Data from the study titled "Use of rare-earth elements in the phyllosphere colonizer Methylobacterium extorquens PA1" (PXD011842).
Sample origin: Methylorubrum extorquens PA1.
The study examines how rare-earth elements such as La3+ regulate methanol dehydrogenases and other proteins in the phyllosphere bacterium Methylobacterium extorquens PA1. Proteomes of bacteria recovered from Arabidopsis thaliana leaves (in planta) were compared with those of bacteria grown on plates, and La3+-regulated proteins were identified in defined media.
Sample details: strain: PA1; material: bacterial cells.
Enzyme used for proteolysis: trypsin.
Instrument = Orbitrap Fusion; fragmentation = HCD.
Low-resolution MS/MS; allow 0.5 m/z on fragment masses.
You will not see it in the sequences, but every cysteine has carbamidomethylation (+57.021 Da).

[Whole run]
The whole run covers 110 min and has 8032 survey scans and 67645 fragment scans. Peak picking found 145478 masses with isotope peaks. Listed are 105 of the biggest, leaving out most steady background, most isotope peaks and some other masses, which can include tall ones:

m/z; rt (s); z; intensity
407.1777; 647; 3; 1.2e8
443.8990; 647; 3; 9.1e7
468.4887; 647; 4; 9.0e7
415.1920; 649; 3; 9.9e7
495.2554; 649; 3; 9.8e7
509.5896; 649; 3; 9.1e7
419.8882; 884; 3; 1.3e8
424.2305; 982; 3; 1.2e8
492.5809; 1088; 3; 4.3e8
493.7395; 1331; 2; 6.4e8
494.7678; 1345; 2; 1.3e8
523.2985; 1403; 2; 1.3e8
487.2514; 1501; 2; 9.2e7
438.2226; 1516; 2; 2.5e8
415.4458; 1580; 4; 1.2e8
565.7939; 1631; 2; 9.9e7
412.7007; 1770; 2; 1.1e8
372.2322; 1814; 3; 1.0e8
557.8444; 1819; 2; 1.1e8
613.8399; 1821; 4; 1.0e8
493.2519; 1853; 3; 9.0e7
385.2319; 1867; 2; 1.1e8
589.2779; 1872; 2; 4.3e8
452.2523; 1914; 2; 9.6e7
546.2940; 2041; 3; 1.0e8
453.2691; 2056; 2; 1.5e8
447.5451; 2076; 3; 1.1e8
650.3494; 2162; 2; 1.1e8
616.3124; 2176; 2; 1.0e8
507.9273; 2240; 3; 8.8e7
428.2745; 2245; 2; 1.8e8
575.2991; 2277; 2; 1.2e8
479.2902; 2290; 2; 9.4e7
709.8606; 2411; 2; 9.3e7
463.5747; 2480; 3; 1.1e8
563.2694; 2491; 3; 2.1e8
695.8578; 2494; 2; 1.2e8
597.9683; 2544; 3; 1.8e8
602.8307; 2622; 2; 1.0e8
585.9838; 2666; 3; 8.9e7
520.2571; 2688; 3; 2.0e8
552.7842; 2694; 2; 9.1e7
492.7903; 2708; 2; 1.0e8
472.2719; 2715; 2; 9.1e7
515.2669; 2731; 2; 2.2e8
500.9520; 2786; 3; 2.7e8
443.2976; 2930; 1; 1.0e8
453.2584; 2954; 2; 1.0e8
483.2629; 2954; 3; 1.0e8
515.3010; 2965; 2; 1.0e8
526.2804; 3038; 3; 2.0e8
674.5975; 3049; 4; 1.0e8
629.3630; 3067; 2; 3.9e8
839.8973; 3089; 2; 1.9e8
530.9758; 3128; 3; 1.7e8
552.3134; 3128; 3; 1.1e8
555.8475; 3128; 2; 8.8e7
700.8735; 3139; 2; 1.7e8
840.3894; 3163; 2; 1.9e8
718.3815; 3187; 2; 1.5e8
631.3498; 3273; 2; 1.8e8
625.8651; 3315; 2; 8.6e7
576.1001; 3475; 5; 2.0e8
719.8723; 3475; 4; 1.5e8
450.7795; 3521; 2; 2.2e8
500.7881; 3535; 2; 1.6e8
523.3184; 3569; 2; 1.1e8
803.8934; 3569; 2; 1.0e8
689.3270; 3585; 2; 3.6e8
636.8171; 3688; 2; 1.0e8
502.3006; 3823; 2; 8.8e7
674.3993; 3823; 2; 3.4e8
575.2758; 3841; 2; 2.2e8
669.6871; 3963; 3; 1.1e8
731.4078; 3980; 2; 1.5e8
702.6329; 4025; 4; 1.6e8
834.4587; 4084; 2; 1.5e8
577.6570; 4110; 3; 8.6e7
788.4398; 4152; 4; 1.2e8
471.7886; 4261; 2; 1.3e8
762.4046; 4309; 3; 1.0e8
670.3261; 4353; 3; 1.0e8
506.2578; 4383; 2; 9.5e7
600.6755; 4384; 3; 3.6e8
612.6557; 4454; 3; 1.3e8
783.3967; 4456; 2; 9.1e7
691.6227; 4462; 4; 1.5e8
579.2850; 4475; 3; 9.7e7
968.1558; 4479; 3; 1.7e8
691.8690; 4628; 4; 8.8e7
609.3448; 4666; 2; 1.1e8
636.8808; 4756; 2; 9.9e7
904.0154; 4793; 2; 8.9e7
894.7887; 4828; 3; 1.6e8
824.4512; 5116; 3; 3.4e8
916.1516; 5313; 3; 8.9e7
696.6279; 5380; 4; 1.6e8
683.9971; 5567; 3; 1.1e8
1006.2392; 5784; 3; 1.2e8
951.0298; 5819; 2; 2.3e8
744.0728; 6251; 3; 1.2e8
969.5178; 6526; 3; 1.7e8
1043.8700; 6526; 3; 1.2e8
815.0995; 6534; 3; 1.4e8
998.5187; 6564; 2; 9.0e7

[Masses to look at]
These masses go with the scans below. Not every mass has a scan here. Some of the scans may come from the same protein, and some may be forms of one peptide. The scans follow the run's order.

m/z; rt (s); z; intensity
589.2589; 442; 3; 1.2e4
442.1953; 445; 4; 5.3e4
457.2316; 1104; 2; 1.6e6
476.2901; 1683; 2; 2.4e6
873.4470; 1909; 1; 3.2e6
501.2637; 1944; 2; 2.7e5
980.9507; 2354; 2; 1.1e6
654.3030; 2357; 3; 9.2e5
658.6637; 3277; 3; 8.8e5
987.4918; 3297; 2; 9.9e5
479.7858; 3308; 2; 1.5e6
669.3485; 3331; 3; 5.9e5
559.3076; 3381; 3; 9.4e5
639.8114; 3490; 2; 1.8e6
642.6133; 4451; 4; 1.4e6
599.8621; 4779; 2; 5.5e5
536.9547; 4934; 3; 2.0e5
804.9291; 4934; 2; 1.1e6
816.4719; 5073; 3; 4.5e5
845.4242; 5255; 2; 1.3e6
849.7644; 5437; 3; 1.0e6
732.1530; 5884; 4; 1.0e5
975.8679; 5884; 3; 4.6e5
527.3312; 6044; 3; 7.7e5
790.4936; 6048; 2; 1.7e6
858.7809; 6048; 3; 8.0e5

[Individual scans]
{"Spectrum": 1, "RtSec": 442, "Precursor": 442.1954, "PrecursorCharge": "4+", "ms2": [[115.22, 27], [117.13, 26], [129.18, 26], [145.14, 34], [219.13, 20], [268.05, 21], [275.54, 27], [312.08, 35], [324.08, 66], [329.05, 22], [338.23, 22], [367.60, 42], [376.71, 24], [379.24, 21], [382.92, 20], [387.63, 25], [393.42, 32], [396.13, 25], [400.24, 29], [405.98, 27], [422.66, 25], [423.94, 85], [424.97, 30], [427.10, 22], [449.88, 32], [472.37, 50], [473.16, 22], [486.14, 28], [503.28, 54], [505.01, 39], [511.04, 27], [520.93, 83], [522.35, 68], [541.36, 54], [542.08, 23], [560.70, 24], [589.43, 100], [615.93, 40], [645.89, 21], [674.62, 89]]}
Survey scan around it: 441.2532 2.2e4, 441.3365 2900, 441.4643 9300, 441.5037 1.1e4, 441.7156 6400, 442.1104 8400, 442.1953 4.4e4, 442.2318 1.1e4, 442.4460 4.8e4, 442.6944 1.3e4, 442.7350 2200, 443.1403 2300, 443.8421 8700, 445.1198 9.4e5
Fragment assignments:
117.13  a2
145.14  b2
393.42  y9+++
472.37  y3
520.93  y8++
542.08  b11++
560.70  y15+++
589.43  b7 or y9++
645.89  y10++
674.62  y11++
Leading candidate: SGGGCGIHAERPDHCR
Confidence: confident, 99%

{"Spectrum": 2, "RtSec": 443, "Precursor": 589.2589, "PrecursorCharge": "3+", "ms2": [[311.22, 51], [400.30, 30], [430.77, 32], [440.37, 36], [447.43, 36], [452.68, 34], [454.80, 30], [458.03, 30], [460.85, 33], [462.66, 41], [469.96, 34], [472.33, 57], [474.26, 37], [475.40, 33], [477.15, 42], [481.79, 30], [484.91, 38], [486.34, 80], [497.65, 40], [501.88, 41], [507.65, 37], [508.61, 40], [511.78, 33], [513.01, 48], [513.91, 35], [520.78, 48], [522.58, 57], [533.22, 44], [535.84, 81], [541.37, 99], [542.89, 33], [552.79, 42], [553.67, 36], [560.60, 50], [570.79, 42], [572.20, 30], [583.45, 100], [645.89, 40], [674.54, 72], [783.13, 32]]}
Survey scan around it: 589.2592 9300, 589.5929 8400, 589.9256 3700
Same neutral mass as scan 1, in a different charge state and at about the same time. The peaks in common include scan 1's y3, y8++, y10++ and y11++.
Fragment assignments:
472.33  y3
520.78  y8++
572.20  b7-NH3
583.45  prec-H2O+++
645.89  y10++
674.54  y11++
783.13  y13++
Leading candidate: SGGGCGIHAERPDHCR
Confidence: fairly confident, 90%

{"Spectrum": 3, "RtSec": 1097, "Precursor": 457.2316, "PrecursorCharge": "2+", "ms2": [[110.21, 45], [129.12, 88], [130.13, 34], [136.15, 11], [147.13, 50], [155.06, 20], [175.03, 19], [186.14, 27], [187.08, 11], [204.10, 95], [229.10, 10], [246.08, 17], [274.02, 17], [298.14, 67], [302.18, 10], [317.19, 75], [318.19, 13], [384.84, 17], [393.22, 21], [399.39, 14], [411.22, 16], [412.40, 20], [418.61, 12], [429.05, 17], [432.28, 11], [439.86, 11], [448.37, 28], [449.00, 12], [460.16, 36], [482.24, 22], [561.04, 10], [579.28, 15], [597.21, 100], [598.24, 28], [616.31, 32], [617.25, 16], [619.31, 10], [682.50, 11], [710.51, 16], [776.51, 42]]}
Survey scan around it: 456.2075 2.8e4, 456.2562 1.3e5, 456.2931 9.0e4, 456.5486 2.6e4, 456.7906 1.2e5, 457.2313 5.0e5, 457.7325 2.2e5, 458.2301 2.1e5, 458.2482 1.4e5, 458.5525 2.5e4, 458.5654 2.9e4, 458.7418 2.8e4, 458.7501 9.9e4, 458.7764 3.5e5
Fragment assignments:
129.12  y1-H2O
147.13  y1
186.14  y2-H2O
204.10  y2
298.14  b2
317.19  y3
393.22  b3-H2O
411.22  b3
432.28  y4
448.37  prec-H2O++
482.24  b4
579.28  b5-H2O
597.21  b5
598.24  b5 M+1
616.31  y6
617.25  y6 M+1
776.51  y7
Leading candidate: HCIADIGK
Confidence: confident, 99%

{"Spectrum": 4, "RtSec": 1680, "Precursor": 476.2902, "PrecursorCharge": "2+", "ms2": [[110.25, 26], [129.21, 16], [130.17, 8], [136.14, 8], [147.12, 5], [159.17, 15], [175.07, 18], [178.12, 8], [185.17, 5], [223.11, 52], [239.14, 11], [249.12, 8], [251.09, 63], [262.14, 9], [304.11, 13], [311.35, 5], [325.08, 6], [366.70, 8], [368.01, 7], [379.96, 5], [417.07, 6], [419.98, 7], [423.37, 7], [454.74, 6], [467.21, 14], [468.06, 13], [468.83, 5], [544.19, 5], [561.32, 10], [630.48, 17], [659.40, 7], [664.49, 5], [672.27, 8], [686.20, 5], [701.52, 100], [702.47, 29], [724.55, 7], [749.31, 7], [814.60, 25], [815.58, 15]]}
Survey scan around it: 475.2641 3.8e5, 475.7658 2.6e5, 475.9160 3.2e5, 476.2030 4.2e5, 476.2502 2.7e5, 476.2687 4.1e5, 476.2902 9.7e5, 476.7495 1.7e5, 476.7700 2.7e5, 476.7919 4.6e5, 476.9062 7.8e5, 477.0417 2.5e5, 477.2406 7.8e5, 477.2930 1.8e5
Fragment assignments:
175.07  y1
223.11  a2
251.09  b2
304.11  b3-H2O
467.21  prec-H2O++
630.48  y6
701.52  y7
702.47  y7 M+1
814.60  y8
815.58  y8 M+1
Leading candidate: HLASALLAR
Confidence: confident, 99%

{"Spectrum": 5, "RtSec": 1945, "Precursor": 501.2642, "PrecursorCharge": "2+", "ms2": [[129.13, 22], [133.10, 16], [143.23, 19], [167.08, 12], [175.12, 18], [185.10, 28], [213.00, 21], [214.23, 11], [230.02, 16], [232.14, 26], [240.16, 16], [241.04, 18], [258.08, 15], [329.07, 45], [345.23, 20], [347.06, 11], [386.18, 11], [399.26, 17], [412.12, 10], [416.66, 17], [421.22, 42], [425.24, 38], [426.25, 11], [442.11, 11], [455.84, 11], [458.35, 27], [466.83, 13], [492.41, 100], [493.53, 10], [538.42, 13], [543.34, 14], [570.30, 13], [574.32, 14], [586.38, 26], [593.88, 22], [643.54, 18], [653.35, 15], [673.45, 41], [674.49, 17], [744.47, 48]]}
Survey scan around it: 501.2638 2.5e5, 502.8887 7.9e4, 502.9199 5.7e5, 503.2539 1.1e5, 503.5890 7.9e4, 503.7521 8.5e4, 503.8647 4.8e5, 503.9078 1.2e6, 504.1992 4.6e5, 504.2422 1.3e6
Fragment assignments:
133.10  a1
175.12  y1
230.02  a2
232.14  y2
240.16  b2-H2O
258.08  b2
329.07  b3
345.23  y3
421.22  y8++
458.35  y4
492.41  prec-H2O++
586.38  y5
673.45  y6
674.49  y6 M+1
744.47  y7
Leading candidate: CPASQLIGR
Confidence: confident, 99%

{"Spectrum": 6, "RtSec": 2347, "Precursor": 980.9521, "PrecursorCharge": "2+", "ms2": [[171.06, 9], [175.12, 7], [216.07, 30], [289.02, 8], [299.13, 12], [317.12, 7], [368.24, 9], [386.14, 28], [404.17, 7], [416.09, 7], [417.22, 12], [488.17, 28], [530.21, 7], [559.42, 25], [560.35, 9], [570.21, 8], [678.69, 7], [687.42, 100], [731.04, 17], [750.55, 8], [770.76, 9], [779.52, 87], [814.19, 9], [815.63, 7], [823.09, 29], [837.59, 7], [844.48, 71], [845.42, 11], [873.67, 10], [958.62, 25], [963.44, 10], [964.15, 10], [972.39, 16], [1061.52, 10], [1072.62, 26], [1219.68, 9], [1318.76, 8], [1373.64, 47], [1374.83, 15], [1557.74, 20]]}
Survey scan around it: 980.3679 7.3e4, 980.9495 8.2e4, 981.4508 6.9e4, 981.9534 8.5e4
Fragment assignments:
175.12  y1
216.07  b2
299.13  b3-H2O
317.12  b3
386.14  b4-H2O
404.17  b4
417.22  y3
488.17  y4
559.42  y5
570.21  b6-H2O
687.42  y13++
731.04  y14++
779.52  y15++
814.19  y16-H2O++
823.09  y16++
844.48  y8
845.42  y8 M+1
873.67  y17++
958.62  y9
1072.62  y10
1219.68  y11
1373.64  y13
1374.83  y13 M+1
1557.74  y15
Leading candidate: SQTSPSPGFNNPGMAAQNR
Confidence: confident, 99%

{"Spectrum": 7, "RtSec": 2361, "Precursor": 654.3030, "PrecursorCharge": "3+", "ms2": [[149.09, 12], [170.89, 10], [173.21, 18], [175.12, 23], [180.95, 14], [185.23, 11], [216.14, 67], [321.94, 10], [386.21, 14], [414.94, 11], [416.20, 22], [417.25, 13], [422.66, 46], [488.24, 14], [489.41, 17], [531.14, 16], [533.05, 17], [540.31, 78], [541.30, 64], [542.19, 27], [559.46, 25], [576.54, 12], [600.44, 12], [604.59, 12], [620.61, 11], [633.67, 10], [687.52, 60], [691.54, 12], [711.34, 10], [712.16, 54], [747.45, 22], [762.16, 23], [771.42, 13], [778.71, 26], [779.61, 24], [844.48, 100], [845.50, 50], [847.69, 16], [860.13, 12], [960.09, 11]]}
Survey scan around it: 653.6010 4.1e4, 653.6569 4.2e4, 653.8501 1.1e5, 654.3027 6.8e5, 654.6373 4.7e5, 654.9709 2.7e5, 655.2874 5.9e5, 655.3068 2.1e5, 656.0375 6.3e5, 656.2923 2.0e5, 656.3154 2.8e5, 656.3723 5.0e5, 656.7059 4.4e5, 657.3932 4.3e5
Same neutral mass as scan 6, at another charge and at about the same time. Recurring here: that scan's b2, y1, y3, y4, y8 and y13++.
Fragment assignments:
175.12  y1
216.14  b2
386.21  b4-H2O
417.25  y3
422.66  y8++
488.24  y4
559.46  b11++ or y5
687.52  y13++
747.45  y7
844.48  y8
845.50  y8 M+1
Leading candidate: SQTSPSPGFNNPGMAAQNR
Confidence: confident, 99%

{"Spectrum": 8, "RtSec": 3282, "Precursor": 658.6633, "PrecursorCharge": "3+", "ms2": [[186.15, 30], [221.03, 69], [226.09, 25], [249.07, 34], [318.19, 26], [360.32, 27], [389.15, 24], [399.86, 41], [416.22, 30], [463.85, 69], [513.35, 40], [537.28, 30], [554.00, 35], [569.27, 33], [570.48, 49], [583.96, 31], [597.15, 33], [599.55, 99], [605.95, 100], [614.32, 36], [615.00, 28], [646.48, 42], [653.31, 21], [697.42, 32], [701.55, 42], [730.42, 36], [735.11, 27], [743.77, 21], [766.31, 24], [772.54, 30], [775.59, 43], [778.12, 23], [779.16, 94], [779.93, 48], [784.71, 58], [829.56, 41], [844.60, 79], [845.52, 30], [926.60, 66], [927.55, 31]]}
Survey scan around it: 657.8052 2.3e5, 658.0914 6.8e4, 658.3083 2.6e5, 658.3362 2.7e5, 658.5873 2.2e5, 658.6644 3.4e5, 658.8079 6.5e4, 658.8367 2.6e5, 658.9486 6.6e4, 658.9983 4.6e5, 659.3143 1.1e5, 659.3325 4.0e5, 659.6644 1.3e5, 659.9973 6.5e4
Fragment assignments:
249.07  b2
318.19  b3-H2O
389.15  b4-H2O
416.22  y3
513.35  y4
570.48  y5
701.55  y6
772.54  y7
784.71  y16++
829.56  y8
926.60  y9
927.55  y9 M+1
Leading candidate: TFSAPPSTATSPGAMGPIQR
Confidence: fairly confident, 90%

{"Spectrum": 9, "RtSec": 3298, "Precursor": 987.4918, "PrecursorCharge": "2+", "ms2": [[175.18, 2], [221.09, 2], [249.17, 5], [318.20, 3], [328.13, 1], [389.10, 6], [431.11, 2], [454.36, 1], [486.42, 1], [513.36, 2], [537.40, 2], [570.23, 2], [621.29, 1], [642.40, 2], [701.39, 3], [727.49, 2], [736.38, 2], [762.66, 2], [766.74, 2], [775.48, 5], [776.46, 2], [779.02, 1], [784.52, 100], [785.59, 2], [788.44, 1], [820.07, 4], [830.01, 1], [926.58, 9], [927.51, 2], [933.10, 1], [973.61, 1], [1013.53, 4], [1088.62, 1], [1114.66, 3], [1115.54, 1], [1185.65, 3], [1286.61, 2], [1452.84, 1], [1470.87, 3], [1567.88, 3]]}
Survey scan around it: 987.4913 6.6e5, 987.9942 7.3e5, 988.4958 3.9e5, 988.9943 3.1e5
Same neutral mass as scan 8, at another charge and at about the same time. Shared peaks include that scan's b2, y4, y6, y9 and y16++.
Fragment assignments:
175.18  y1
221.09  a2
249.17  b2
318.20  b3-H2O
389.10  b4-H2O
513.36  y4
701.39  y6
775.48  y16-H2O++
784.52  y16++
820.07  y17++
926.58  y9
927.51  y9 M+1
1013.53  y10
1114.66  y11
1115.54  y11 M+1
1185.65  y12
1470.87  y15
1567.88  y16
Leading candidate: TFSAPPSTATSPGAMGPIQR
Confidence: confident, 99%

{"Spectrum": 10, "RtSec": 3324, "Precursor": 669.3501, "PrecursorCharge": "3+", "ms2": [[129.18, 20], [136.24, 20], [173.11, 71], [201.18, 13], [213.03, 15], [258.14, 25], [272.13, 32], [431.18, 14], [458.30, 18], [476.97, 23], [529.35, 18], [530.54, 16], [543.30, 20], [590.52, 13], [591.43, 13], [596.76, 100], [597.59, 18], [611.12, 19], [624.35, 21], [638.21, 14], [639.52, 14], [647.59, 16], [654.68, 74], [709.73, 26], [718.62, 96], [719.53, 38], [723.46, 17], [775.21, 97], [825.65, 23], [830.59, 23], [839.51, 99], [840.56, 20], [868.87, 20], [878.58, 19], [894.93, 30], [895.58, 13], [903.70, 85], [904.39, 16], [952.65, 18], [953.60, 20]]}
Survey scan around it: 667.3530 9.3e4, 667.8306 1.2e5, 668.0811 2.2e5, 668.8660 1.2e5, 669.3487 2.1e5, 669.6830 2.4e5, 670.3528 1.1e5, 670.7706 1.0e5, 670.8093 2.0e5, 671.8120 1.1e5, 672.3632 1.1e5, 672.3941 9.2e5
Fragment assignments:
136.24  Y immonium
173.11  a2
201.18  b2
458.30  b4
529.35  y5
543.30  a5
611.12  y11++
654.68  y12++
718.62  y13++
775.21  y14++
830.59  y15-H2O++
839.51  y15++
903.70  y16++
Leading candidate: SLQEIQSAYGREDVAALR
Confidence: fairly confident, 90%

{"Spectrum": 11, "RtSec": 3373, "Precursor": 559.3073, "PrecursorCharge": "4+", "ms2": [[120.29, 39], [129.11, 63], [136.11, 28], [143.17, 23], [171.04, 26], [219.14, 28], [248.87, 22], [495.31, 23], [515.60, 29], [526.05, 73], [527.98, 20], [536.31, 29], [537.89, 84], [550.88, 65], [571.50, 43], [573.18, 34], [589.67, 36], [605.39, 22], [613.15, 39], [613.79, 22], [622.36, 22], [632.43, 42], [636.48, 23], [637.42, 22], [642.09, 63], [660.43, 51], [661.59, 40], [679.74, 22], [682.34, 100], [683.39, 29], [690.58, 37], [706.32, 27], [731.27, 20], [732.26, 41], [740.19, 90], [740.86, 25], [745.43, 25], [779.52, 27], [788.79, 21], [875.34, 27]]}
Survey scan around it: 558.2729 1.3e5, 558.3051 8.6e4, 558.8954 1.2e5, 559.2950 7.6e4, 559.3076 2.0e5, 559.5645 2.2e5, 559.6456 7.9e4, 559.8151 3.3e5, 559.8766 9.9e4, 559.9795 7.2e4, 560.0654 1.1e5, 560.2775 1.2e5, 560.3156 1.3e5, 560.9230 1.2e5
Fragment assignments: nothing assigned
Leading candidate: unassigned

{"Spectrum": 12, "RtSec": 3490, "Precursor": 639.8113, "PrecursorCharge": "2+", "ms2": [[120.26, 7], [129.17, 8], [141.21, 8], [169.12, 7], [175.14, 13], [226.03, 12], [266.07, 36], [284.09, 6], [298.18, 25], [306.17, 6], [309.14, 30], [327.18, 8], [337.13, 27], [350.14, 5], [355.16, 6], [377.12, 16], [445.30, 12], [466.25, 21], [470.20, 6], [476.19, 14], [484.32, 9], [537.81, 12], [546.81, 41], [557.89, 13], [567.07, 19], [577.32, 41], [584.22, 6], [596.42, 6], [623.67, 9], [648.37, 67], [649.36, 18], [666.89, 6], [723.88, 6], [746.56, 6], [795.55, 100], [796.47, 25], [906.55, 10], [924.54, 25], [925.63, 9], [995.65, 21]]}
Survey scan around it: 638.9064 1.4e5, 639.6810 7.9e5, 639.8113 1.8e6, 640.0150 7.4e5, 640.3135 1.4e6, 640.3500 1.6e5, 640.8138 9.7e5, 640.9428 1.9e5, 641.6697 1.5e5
Fragment assignments:
120.26  F immonium
169.12  b2-H2O
175.14  y1
266.07  b3-H2O
284.09  b3
306.17  y2
327.18  a4
337.13  b4-H2O
355.16  b4
377.12  y3
466.25  b5-H2O
476.19  y4
484.32  b5
537.81  y10-H2O++
546.81  y10++
577.32  y5
648.37  y6
649.36  y6 M+1
795.55  y7
796.47  y7 M+1
906.55  y8-H2O
924.54  y8
925.63  y8 M+1
995.65  y9
Leading candidate: EGPAEFATVAMR
Confidence: confident, 99%

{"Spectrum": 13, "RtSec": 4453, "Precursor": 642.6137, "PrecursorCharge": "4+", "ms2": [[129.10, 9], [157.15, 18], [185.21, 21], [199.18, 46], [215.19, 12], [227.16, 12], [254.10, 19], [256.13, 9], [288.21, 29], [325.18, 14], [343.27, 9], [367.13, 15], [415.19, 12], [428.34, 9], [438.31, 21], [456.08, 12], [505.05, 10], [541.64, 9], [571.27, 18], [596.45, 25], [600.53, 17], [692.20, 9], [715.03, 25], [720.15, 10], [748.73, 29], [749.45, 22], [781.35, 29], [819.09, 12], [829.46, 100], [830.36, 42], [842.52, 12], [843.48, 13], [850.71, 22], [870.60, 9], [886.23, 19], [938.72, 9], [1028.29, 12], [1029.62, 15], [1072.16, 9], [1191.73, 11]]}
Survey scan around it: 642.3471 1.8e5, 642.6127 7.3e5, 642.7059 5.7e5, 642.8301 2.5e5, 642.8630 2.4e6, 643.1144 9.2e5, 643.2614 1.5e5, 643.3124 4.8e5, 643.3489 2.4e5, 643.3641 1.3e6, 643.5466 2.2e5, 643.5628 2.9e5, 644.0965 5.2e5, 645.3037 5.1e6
Fragment assignments:
157.15  y1-H2O
199.18  a2
227.16  b2
288.21  y2
571.27  y5
596.45  y11++
600.53  y18+++
781.35  b16++ or y23+++
819.09  y24+++
842.52  y17-H2O++
870.60  y8
1191.73  y11
Leading candidate: LLSDALRPAGGIVLPSHDALPADIR
Confidence: fairly confident, 90%

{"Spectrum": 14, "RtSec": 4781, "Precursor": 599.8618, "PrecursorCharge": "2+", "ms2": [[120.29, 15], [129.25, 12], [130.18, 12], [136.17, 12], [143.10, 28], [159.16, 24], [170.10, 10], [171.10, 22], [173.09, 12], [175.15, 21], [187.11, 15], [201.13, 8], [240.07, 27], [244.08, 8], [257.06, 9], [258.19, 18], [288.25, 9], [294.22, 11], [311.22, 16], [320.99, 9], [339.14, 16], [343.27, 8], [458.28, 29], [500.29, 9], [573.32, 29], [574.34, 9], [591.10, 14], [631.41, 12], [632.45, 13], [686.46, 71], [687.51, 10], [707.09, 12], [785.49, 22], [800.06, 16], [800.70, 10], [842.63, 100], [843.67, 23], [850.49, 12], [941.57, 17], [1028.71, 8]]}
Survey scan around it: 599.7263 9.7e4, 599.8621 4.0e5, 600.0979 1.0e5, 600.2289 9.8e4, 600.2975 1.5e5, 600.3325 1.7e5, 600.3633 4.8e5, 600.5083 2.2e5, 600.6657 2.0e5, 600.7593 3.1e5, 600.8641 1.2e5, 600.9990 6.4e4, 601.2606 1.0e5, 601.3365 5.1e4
Fragment assignments:
143.10  a2
171.10  b2
175.15  y1
240.07  b3-H2O
258.19  b3
288.25  y2
339.14  b4-H2O
458.28  y4
573.32  y5
574.34  y5 M+1
591.10  prec-H2O++
686.46  y6
687.51  y6 M+1
785.49  y7
842.63  y8
843.67  y8 M+1
941.57  y9
1028.71  y10
Leading candidate: GLSVGVIDGLIR
Confidence: confident, 99%

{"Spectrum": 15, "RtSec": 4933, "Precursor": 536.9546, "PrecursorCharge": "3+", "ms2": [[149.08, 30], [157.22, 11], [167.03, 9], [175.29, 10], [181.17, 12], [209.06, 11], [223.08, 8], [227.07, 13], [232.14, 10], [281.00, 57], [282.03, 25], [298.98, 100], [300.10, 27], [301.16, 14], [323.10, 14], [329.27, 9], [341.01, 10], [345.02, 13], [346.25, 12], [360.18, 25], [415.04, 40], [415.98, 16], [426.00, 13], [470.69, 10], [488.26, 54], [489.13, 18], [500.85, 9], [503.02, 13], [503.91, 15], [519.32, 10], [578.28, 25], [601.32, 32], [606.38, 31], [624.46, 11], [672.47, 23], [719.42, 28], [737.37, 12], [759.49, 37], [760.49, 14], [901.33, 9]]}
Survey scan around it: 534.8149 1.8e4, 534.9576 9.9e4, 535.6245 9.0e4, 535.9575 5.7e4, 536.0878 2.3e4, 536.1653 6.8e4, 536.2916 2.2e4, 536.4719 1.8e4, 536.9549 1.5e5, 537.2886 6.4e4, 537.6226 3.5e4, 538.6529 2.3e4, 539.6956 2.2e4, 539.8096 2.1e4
Fragment assignments:
209.06  b2-H2O
227.07  b2
232.14  y2
323.10  b4-H2O
341.01  b4
360.18  y3
426.00  b8++
488.26  y4
489.13  y4 M+1
601.32  y5
672.47  y6
737.37  b7
759.49  y7
760.49  y7 M+1
Leading candidate: EPGGPWLLSAIQQGR
Confidence: confident, 99%

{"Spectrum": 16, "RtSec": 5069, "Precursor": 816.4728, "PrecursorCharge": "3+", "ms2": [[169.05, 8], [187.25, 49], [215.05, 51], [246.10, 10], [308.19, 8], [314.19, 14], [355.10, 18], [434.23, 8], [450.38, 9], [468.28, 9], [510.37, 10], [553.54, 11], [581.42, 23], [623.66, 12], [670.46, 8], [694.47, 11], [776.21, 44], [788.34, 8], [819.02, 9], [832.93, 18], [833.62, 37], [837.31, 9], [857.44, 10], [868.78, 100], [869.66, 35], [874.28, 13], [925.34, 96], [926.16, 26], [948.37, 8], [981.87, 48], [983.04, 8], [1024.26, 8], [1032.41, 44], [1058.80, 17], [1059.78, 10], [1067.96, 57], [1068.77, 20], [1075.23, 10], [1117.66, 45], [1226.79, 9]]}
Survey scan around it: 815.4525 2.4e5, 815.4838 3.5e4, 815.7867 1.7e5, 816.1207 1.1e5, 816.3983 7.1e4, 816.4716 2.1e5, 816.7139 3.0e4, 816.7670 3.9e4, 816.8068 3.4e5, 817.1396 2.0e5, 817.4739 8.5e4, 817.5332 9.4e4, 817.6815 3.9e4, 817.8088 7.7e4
Fragment assignments:
187.25  a2
215.05  b2
246.10  y2
314.19  b3
468.28  b5-H2O
581.42  b6-H2O
694.47  b7-H2O
776.21  y15++
832.93  y16++
868.78  y17++
925.34  y18++
981.87  y19++
1032.41  y20++
1058.80  y10 or y21-H2O++
1067.96  y21++
1226.79  y12
Leading candidate: TLVATLIANPARPAITDAVLAEAR
Confidence: fairly confident, 90%

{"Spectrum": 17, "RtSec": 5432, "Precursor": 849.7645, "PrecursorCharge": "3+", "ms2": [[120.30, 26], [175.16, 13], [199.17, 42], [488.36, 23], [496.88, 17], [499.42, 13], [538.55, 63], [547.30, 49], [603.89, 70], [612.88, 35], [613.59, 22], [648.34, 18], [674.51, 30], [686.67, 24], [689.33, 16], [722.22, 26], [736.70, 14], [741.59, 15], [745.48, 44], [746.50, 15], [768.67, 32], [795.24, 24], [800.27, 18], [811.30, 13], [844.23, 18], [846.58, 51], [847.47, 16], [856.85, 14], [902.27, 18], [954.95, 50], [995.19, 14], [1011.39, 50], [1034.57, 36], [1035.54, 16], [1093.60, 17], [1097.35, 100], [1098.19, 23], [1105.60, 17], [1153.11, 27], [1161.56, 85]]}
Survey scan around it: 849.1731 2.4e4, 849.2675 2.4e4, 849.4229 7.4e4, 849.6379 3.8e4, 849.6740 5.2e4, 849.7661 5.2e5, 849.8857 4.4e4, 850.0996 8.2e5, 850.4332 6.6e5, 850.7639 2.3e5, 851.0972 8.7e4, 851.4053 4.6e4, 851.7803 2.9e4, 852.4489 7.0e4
Against scan 12, the neutral mass is about 1268.66 Da heavier. Recurring here: scan 12's y1, y6 and y7.
Fragment assignments:
120.30  F immonium
175.16  y1
199.17  a2
648.34  y6
674.51  y18+++
795.24  y7
811.30  y14++
846.58  y15++
954.95  y17++
1011.39  y18++
1097.35  y20++
Leading candidate: LLQGDLSEAWREGPAEFATVAMR
Confidence: fairly confident, 90%

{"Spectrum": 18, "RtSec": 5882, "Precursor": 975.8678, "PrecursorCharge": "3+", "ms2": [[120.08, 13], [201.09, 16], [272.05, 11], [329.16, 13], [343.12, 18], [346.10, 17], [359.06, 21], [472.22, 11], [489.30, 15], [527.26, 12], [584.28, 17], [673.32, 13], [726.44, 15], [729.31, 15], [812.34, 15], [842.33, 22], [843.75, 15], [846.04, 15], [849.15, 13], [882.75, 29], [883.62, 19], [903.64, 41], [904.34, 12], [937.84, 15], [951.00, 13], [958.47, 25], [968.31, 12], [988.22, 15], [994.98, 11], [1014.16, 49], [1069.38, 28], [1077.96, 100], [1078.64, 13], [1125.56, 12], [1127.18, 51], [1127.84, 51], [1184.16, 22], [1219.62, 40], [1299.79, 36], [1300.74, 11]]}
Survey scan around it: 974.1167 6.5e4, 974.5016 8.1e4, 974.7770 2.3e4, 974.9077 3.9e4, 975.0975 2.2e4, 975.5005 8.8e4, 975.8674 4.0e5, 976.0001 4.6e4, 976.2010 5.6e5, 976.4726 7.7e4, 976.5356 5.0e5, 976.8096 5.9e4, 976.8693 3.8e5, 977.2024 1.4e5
Fragment assignments:
201.09  b2
329.16  b3
359.06  y3
472.22  y4 or b4-NH3
489.30  b4
673.32  b6
882.75  y16++
958.47  b17++
1077.96  y19++
1127.18  y20++
1184.16  y21++
1219.62  y22++
Leading candidate: AEQCALVQYVAAEDRPNLNLVVIVLK
Confidence: fairly confident, 90%

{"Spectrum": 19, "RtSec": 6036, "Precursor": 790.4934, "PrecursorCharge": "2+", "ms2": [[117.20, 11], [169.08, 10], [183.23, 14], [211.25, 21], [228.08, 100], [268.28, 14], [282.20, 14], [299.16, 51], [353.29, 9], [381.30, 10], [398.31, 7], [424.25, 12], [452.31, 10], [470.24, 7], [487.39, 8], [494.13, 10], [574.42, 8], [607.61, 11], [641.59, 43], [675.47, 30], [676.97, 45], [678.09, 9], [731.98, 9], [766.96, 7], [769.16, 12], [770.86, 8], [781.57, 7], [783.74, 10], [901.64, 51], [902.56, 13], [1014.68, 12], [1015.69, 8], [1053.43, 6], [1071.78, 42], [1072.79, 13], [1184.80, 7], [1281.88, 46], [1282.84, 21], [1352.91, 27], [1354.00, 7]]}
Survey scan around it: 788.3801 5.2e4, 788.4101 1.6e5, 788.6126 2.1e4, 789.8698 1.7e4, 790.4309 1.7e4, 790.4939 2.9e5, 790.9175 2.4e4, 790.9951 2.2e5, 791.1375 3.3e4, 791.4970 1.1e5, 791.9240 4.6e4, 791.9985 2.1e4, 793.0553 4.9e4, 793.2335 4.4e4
Fragment assignments:
211.25  b2-NH3
228.08  b2
282.20  b3-NH3
299.16  b3
470.24  y5-NH3
487.39  y5
574.42  y6
641.59  y13++
675.47  y7
676.97  y14++
731.98  y15-H2O++
781.57  prec-H2O++
901.64  y9
902.56  y9 M+1
1014.68  y10
1015.69  y10 M+1
1071.78  y11
1072.79  y11 M+1
1184.80  y12
1281.88  y13
1282.84  y13 M+1
1352.91  y14
1354.00  y14 M+1
Leading candidate: VQAPLGILLTSGLGLK
Confidence: confident, 99%

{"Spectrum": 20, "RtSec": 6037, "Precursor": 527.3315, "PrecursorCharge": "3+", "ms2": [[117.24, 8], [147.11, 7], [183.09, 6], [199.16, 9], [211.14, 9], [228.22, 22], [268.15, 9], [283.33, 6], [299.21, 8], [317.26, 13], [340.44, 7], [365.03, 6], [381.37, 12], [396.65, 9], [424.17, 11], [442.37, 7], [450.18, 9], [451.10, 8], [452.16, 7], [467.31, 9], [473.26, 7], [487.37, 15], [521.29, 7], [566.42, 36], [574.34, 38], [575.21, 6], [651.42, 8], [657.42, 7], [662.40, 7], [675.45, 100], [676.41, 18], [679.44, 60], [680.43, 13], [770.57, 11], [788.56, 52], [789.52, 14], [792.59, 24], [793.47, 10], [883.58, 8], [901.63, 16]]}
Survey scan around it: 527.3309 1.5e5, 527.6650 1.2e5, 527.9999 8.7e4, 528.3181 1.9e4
Same neutral mass as scan 19, in a different charge state and at about the same time. Recurring here: that scan's b2, b3, y5, y6, y7 and y9.
Fragment assignments:
147.11  y1
211.14  b2-NH3
228.22  b2
299.21  b3
317.26  y3
396.65  b8++
442.37  y9-H2O++
487.37  y5
566.42  b6
574.34  y6
575.21  y6 M+1
657.42  y7-H2O
662.40  b7-NH3
675.45  y7
676.41  y7 M+1
679.44  b7
680.43  b7 M+1
770.57  y8-H2O
788.56  y8
789.52  y8 M+1
792.59  b8
793.47  b8 M+1
883.58  y9-H2O
901.63  y9
Leading candidate: VQAPLGILLTSGLGLK
Confidence: confident, 99%

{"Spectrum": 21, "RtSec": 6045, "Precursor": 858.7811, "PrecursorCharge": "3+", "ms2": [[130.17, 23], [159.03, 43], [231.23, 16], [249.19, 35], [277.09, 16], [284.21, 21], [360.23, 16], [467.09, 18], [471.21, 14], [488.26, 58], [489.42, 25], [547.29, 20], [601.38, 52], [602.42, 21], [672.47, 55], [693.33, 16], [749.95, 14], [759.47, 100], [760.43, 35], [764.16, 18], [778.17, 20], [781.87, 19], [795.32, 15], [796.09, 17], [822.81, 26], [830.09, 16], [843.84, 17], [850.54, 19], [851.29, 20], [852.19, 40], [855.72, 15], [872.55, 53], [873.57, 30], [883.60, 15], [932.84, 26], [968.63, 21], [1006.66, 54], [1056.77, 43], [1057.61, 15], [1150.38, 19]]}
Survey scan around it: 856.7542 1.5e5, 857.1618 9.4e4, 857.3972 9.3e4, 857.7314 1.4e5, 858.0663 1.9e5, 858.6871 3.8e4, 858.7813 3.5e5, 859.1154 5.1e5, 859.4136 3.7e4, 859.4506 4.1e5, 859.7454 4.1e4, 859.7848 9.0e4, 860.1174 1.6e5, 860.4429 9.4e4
Against scan 15, this peptide measures about 965.48 Da heavier. The peaks in common include that scan's y3, y4, y5, y6 and y7.
Fragment assignments:
159.03  W immonium
249.19  a2
277.09  b2
360.23  y3
471.21  y4-NH3
488.26  y4
489.42  y4 M+1
547.29  b4-NH3
601.38  y5
602.42  y5 M+1
672.47  y6
693.33  b5-H2O
759.47  y7
760.43  y7 M+1
795.32  b13++
852.19  b14++
872.55  y8
873.57  y8 M+1
932.84  y17++
968.63  y9-NH3
1056.77  y19++
Leading candidate: EFWTFVREPGGPWLLSAIQQGR
Confidence: fairly confident, 90%

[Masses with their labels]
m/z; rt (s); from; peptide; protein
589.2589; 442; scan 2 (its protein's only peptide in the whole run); SGGGCGIHAERPDHCR; Zinc/iron-chelating domain-containing protein (A0AAX3W9E0) (rests on one peptide)
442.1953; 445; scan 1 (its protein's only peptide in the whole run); SGGGCGIHAERPDHCR; Zinc/iron-chelating domain-containing protein (A0AAX3W9E0) (rests on one peptide)
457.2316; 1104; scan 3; HCIADIGK; Nucleoside-diphosphate-sugar epimerase (A0A1S1P1E0)
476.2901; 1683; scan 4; HLASALLAR; Nucleoside-diphosphate-sugar epimerase (A0A1S1P1E0)
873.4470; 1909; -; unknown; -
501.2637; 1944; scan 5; CPASQLIGR; AIG2 family protein (A0A2N9APS2)
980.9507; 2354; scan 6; SQTSPSPGFNNPGMAAQNR; TIM44-like domain-containing protein (A0AAX3WLQ0)
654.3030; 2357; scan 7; SQTSPSPGFNNPGMAAQNR; TIM44-like domain-containing protein (A0AAX3WLQ0)
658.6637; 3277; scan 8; TFSAPPSTATSPGAMGPIQR; TIM44-like domain-containing protein (A0AAX3WLQ0)
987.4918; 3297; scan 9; TFSAPPSTATSPGAMGPIQR; TIM44-like domain-containing protein (A0AAX3WLQ0)
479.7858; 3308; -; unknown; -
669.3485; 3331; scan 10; SLQEIQSAYGREDVAALR; TIM44-like domain-containing protein (A0AAX3WLQ0)
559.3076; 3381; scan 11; unknown; -
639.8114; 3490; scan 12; EGPAEFATVAMR; TIM44-like domain-containing protein (A0AAX3WLQ0)
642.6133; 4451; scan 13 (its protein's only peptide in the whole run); LLSDALRPAGGIVLPSHDALPADIR; RNA polymerase sigma factor 70 region 1.1 domain-containing protein (A0A1S1P3X4) (rests on one peptide)
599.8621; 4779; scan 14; GLSVGVIDGLIR; serB
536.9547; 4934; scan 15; EPGGPWLLSAIQQGR; TIM44-like domain-containing protein (A0AAX3WLQ0)
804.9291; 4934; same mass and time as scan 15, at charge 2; EPGGPWLLSAIQQGR; TIM44-like domain-containing protein (A0AAX3WLQ0)
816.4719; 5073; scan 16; TLVATLIANPARPAITDAVLAEAR; serB
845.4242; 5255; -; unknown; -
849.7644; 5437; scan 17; LLQGDLSEAWREGPAEFATVAMR; TIM44-like domain-containing protein (A0AAX3WLQ0)
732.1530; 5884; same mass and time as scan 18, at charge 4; AEQCALVQYVAAEDRPNLNLVVIVLK; Invasion associated locus B family protein (A0A2N9AYD7)
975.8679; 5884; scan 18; AEQCALVQYVAAEDRPNLNLVVIVLK; Invasion associated locus B family protein (A0A2N9AYD7)
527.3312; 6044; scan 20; VQAPLGILLTSGLGLK; Invasion associated locus B family protein (A0A2N9AYD7)
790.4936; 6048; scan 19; VQAPLGILLTSGLGLK; Invasion associated locus B family protein (A0A2N9AYD7)
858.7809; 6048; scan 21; EFWTFVREPGGPWLLSAIQQGR; TIM44-like domain-containing protein (A0AAX3WLQ0)

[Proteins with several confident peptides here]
- Scans 3 and 4: 2 peptides of Nucleoside-diphosphate-sugar epimerase (BK022_22395, A0A1S1P1E0, Methylorubrum extorquens). These scans cover residues 17-25 and 316-323 of its 370 residues.
- Scans 6, 7, 8, 9, 10, 12, 15, 17 and 21: 7 peptides of TIM44-like domain-containing protein (KEC54_12730, A0AAX3WLQ0, Methylorubrum extorquens). These scans cover residues 45-83, 202-219, 251-273 and 298-319 of its 319 residues.
- Scans 14 and 16: 2 peptides of Phosphoserine phosphatase (serB, A0AAX3W9Z8, Methylorubrum extorquens). These scans cover residues 2-25 and 140-151 of its 298 residues.
- Scans 18, 19 and 20: 2 peptides of Invasion associated locus B family protein (TK0001_5749, A0A2N9AYD7, Methylorubrum extorquens). These scans cover residues 61-86 and 97-112 of its 180 residues.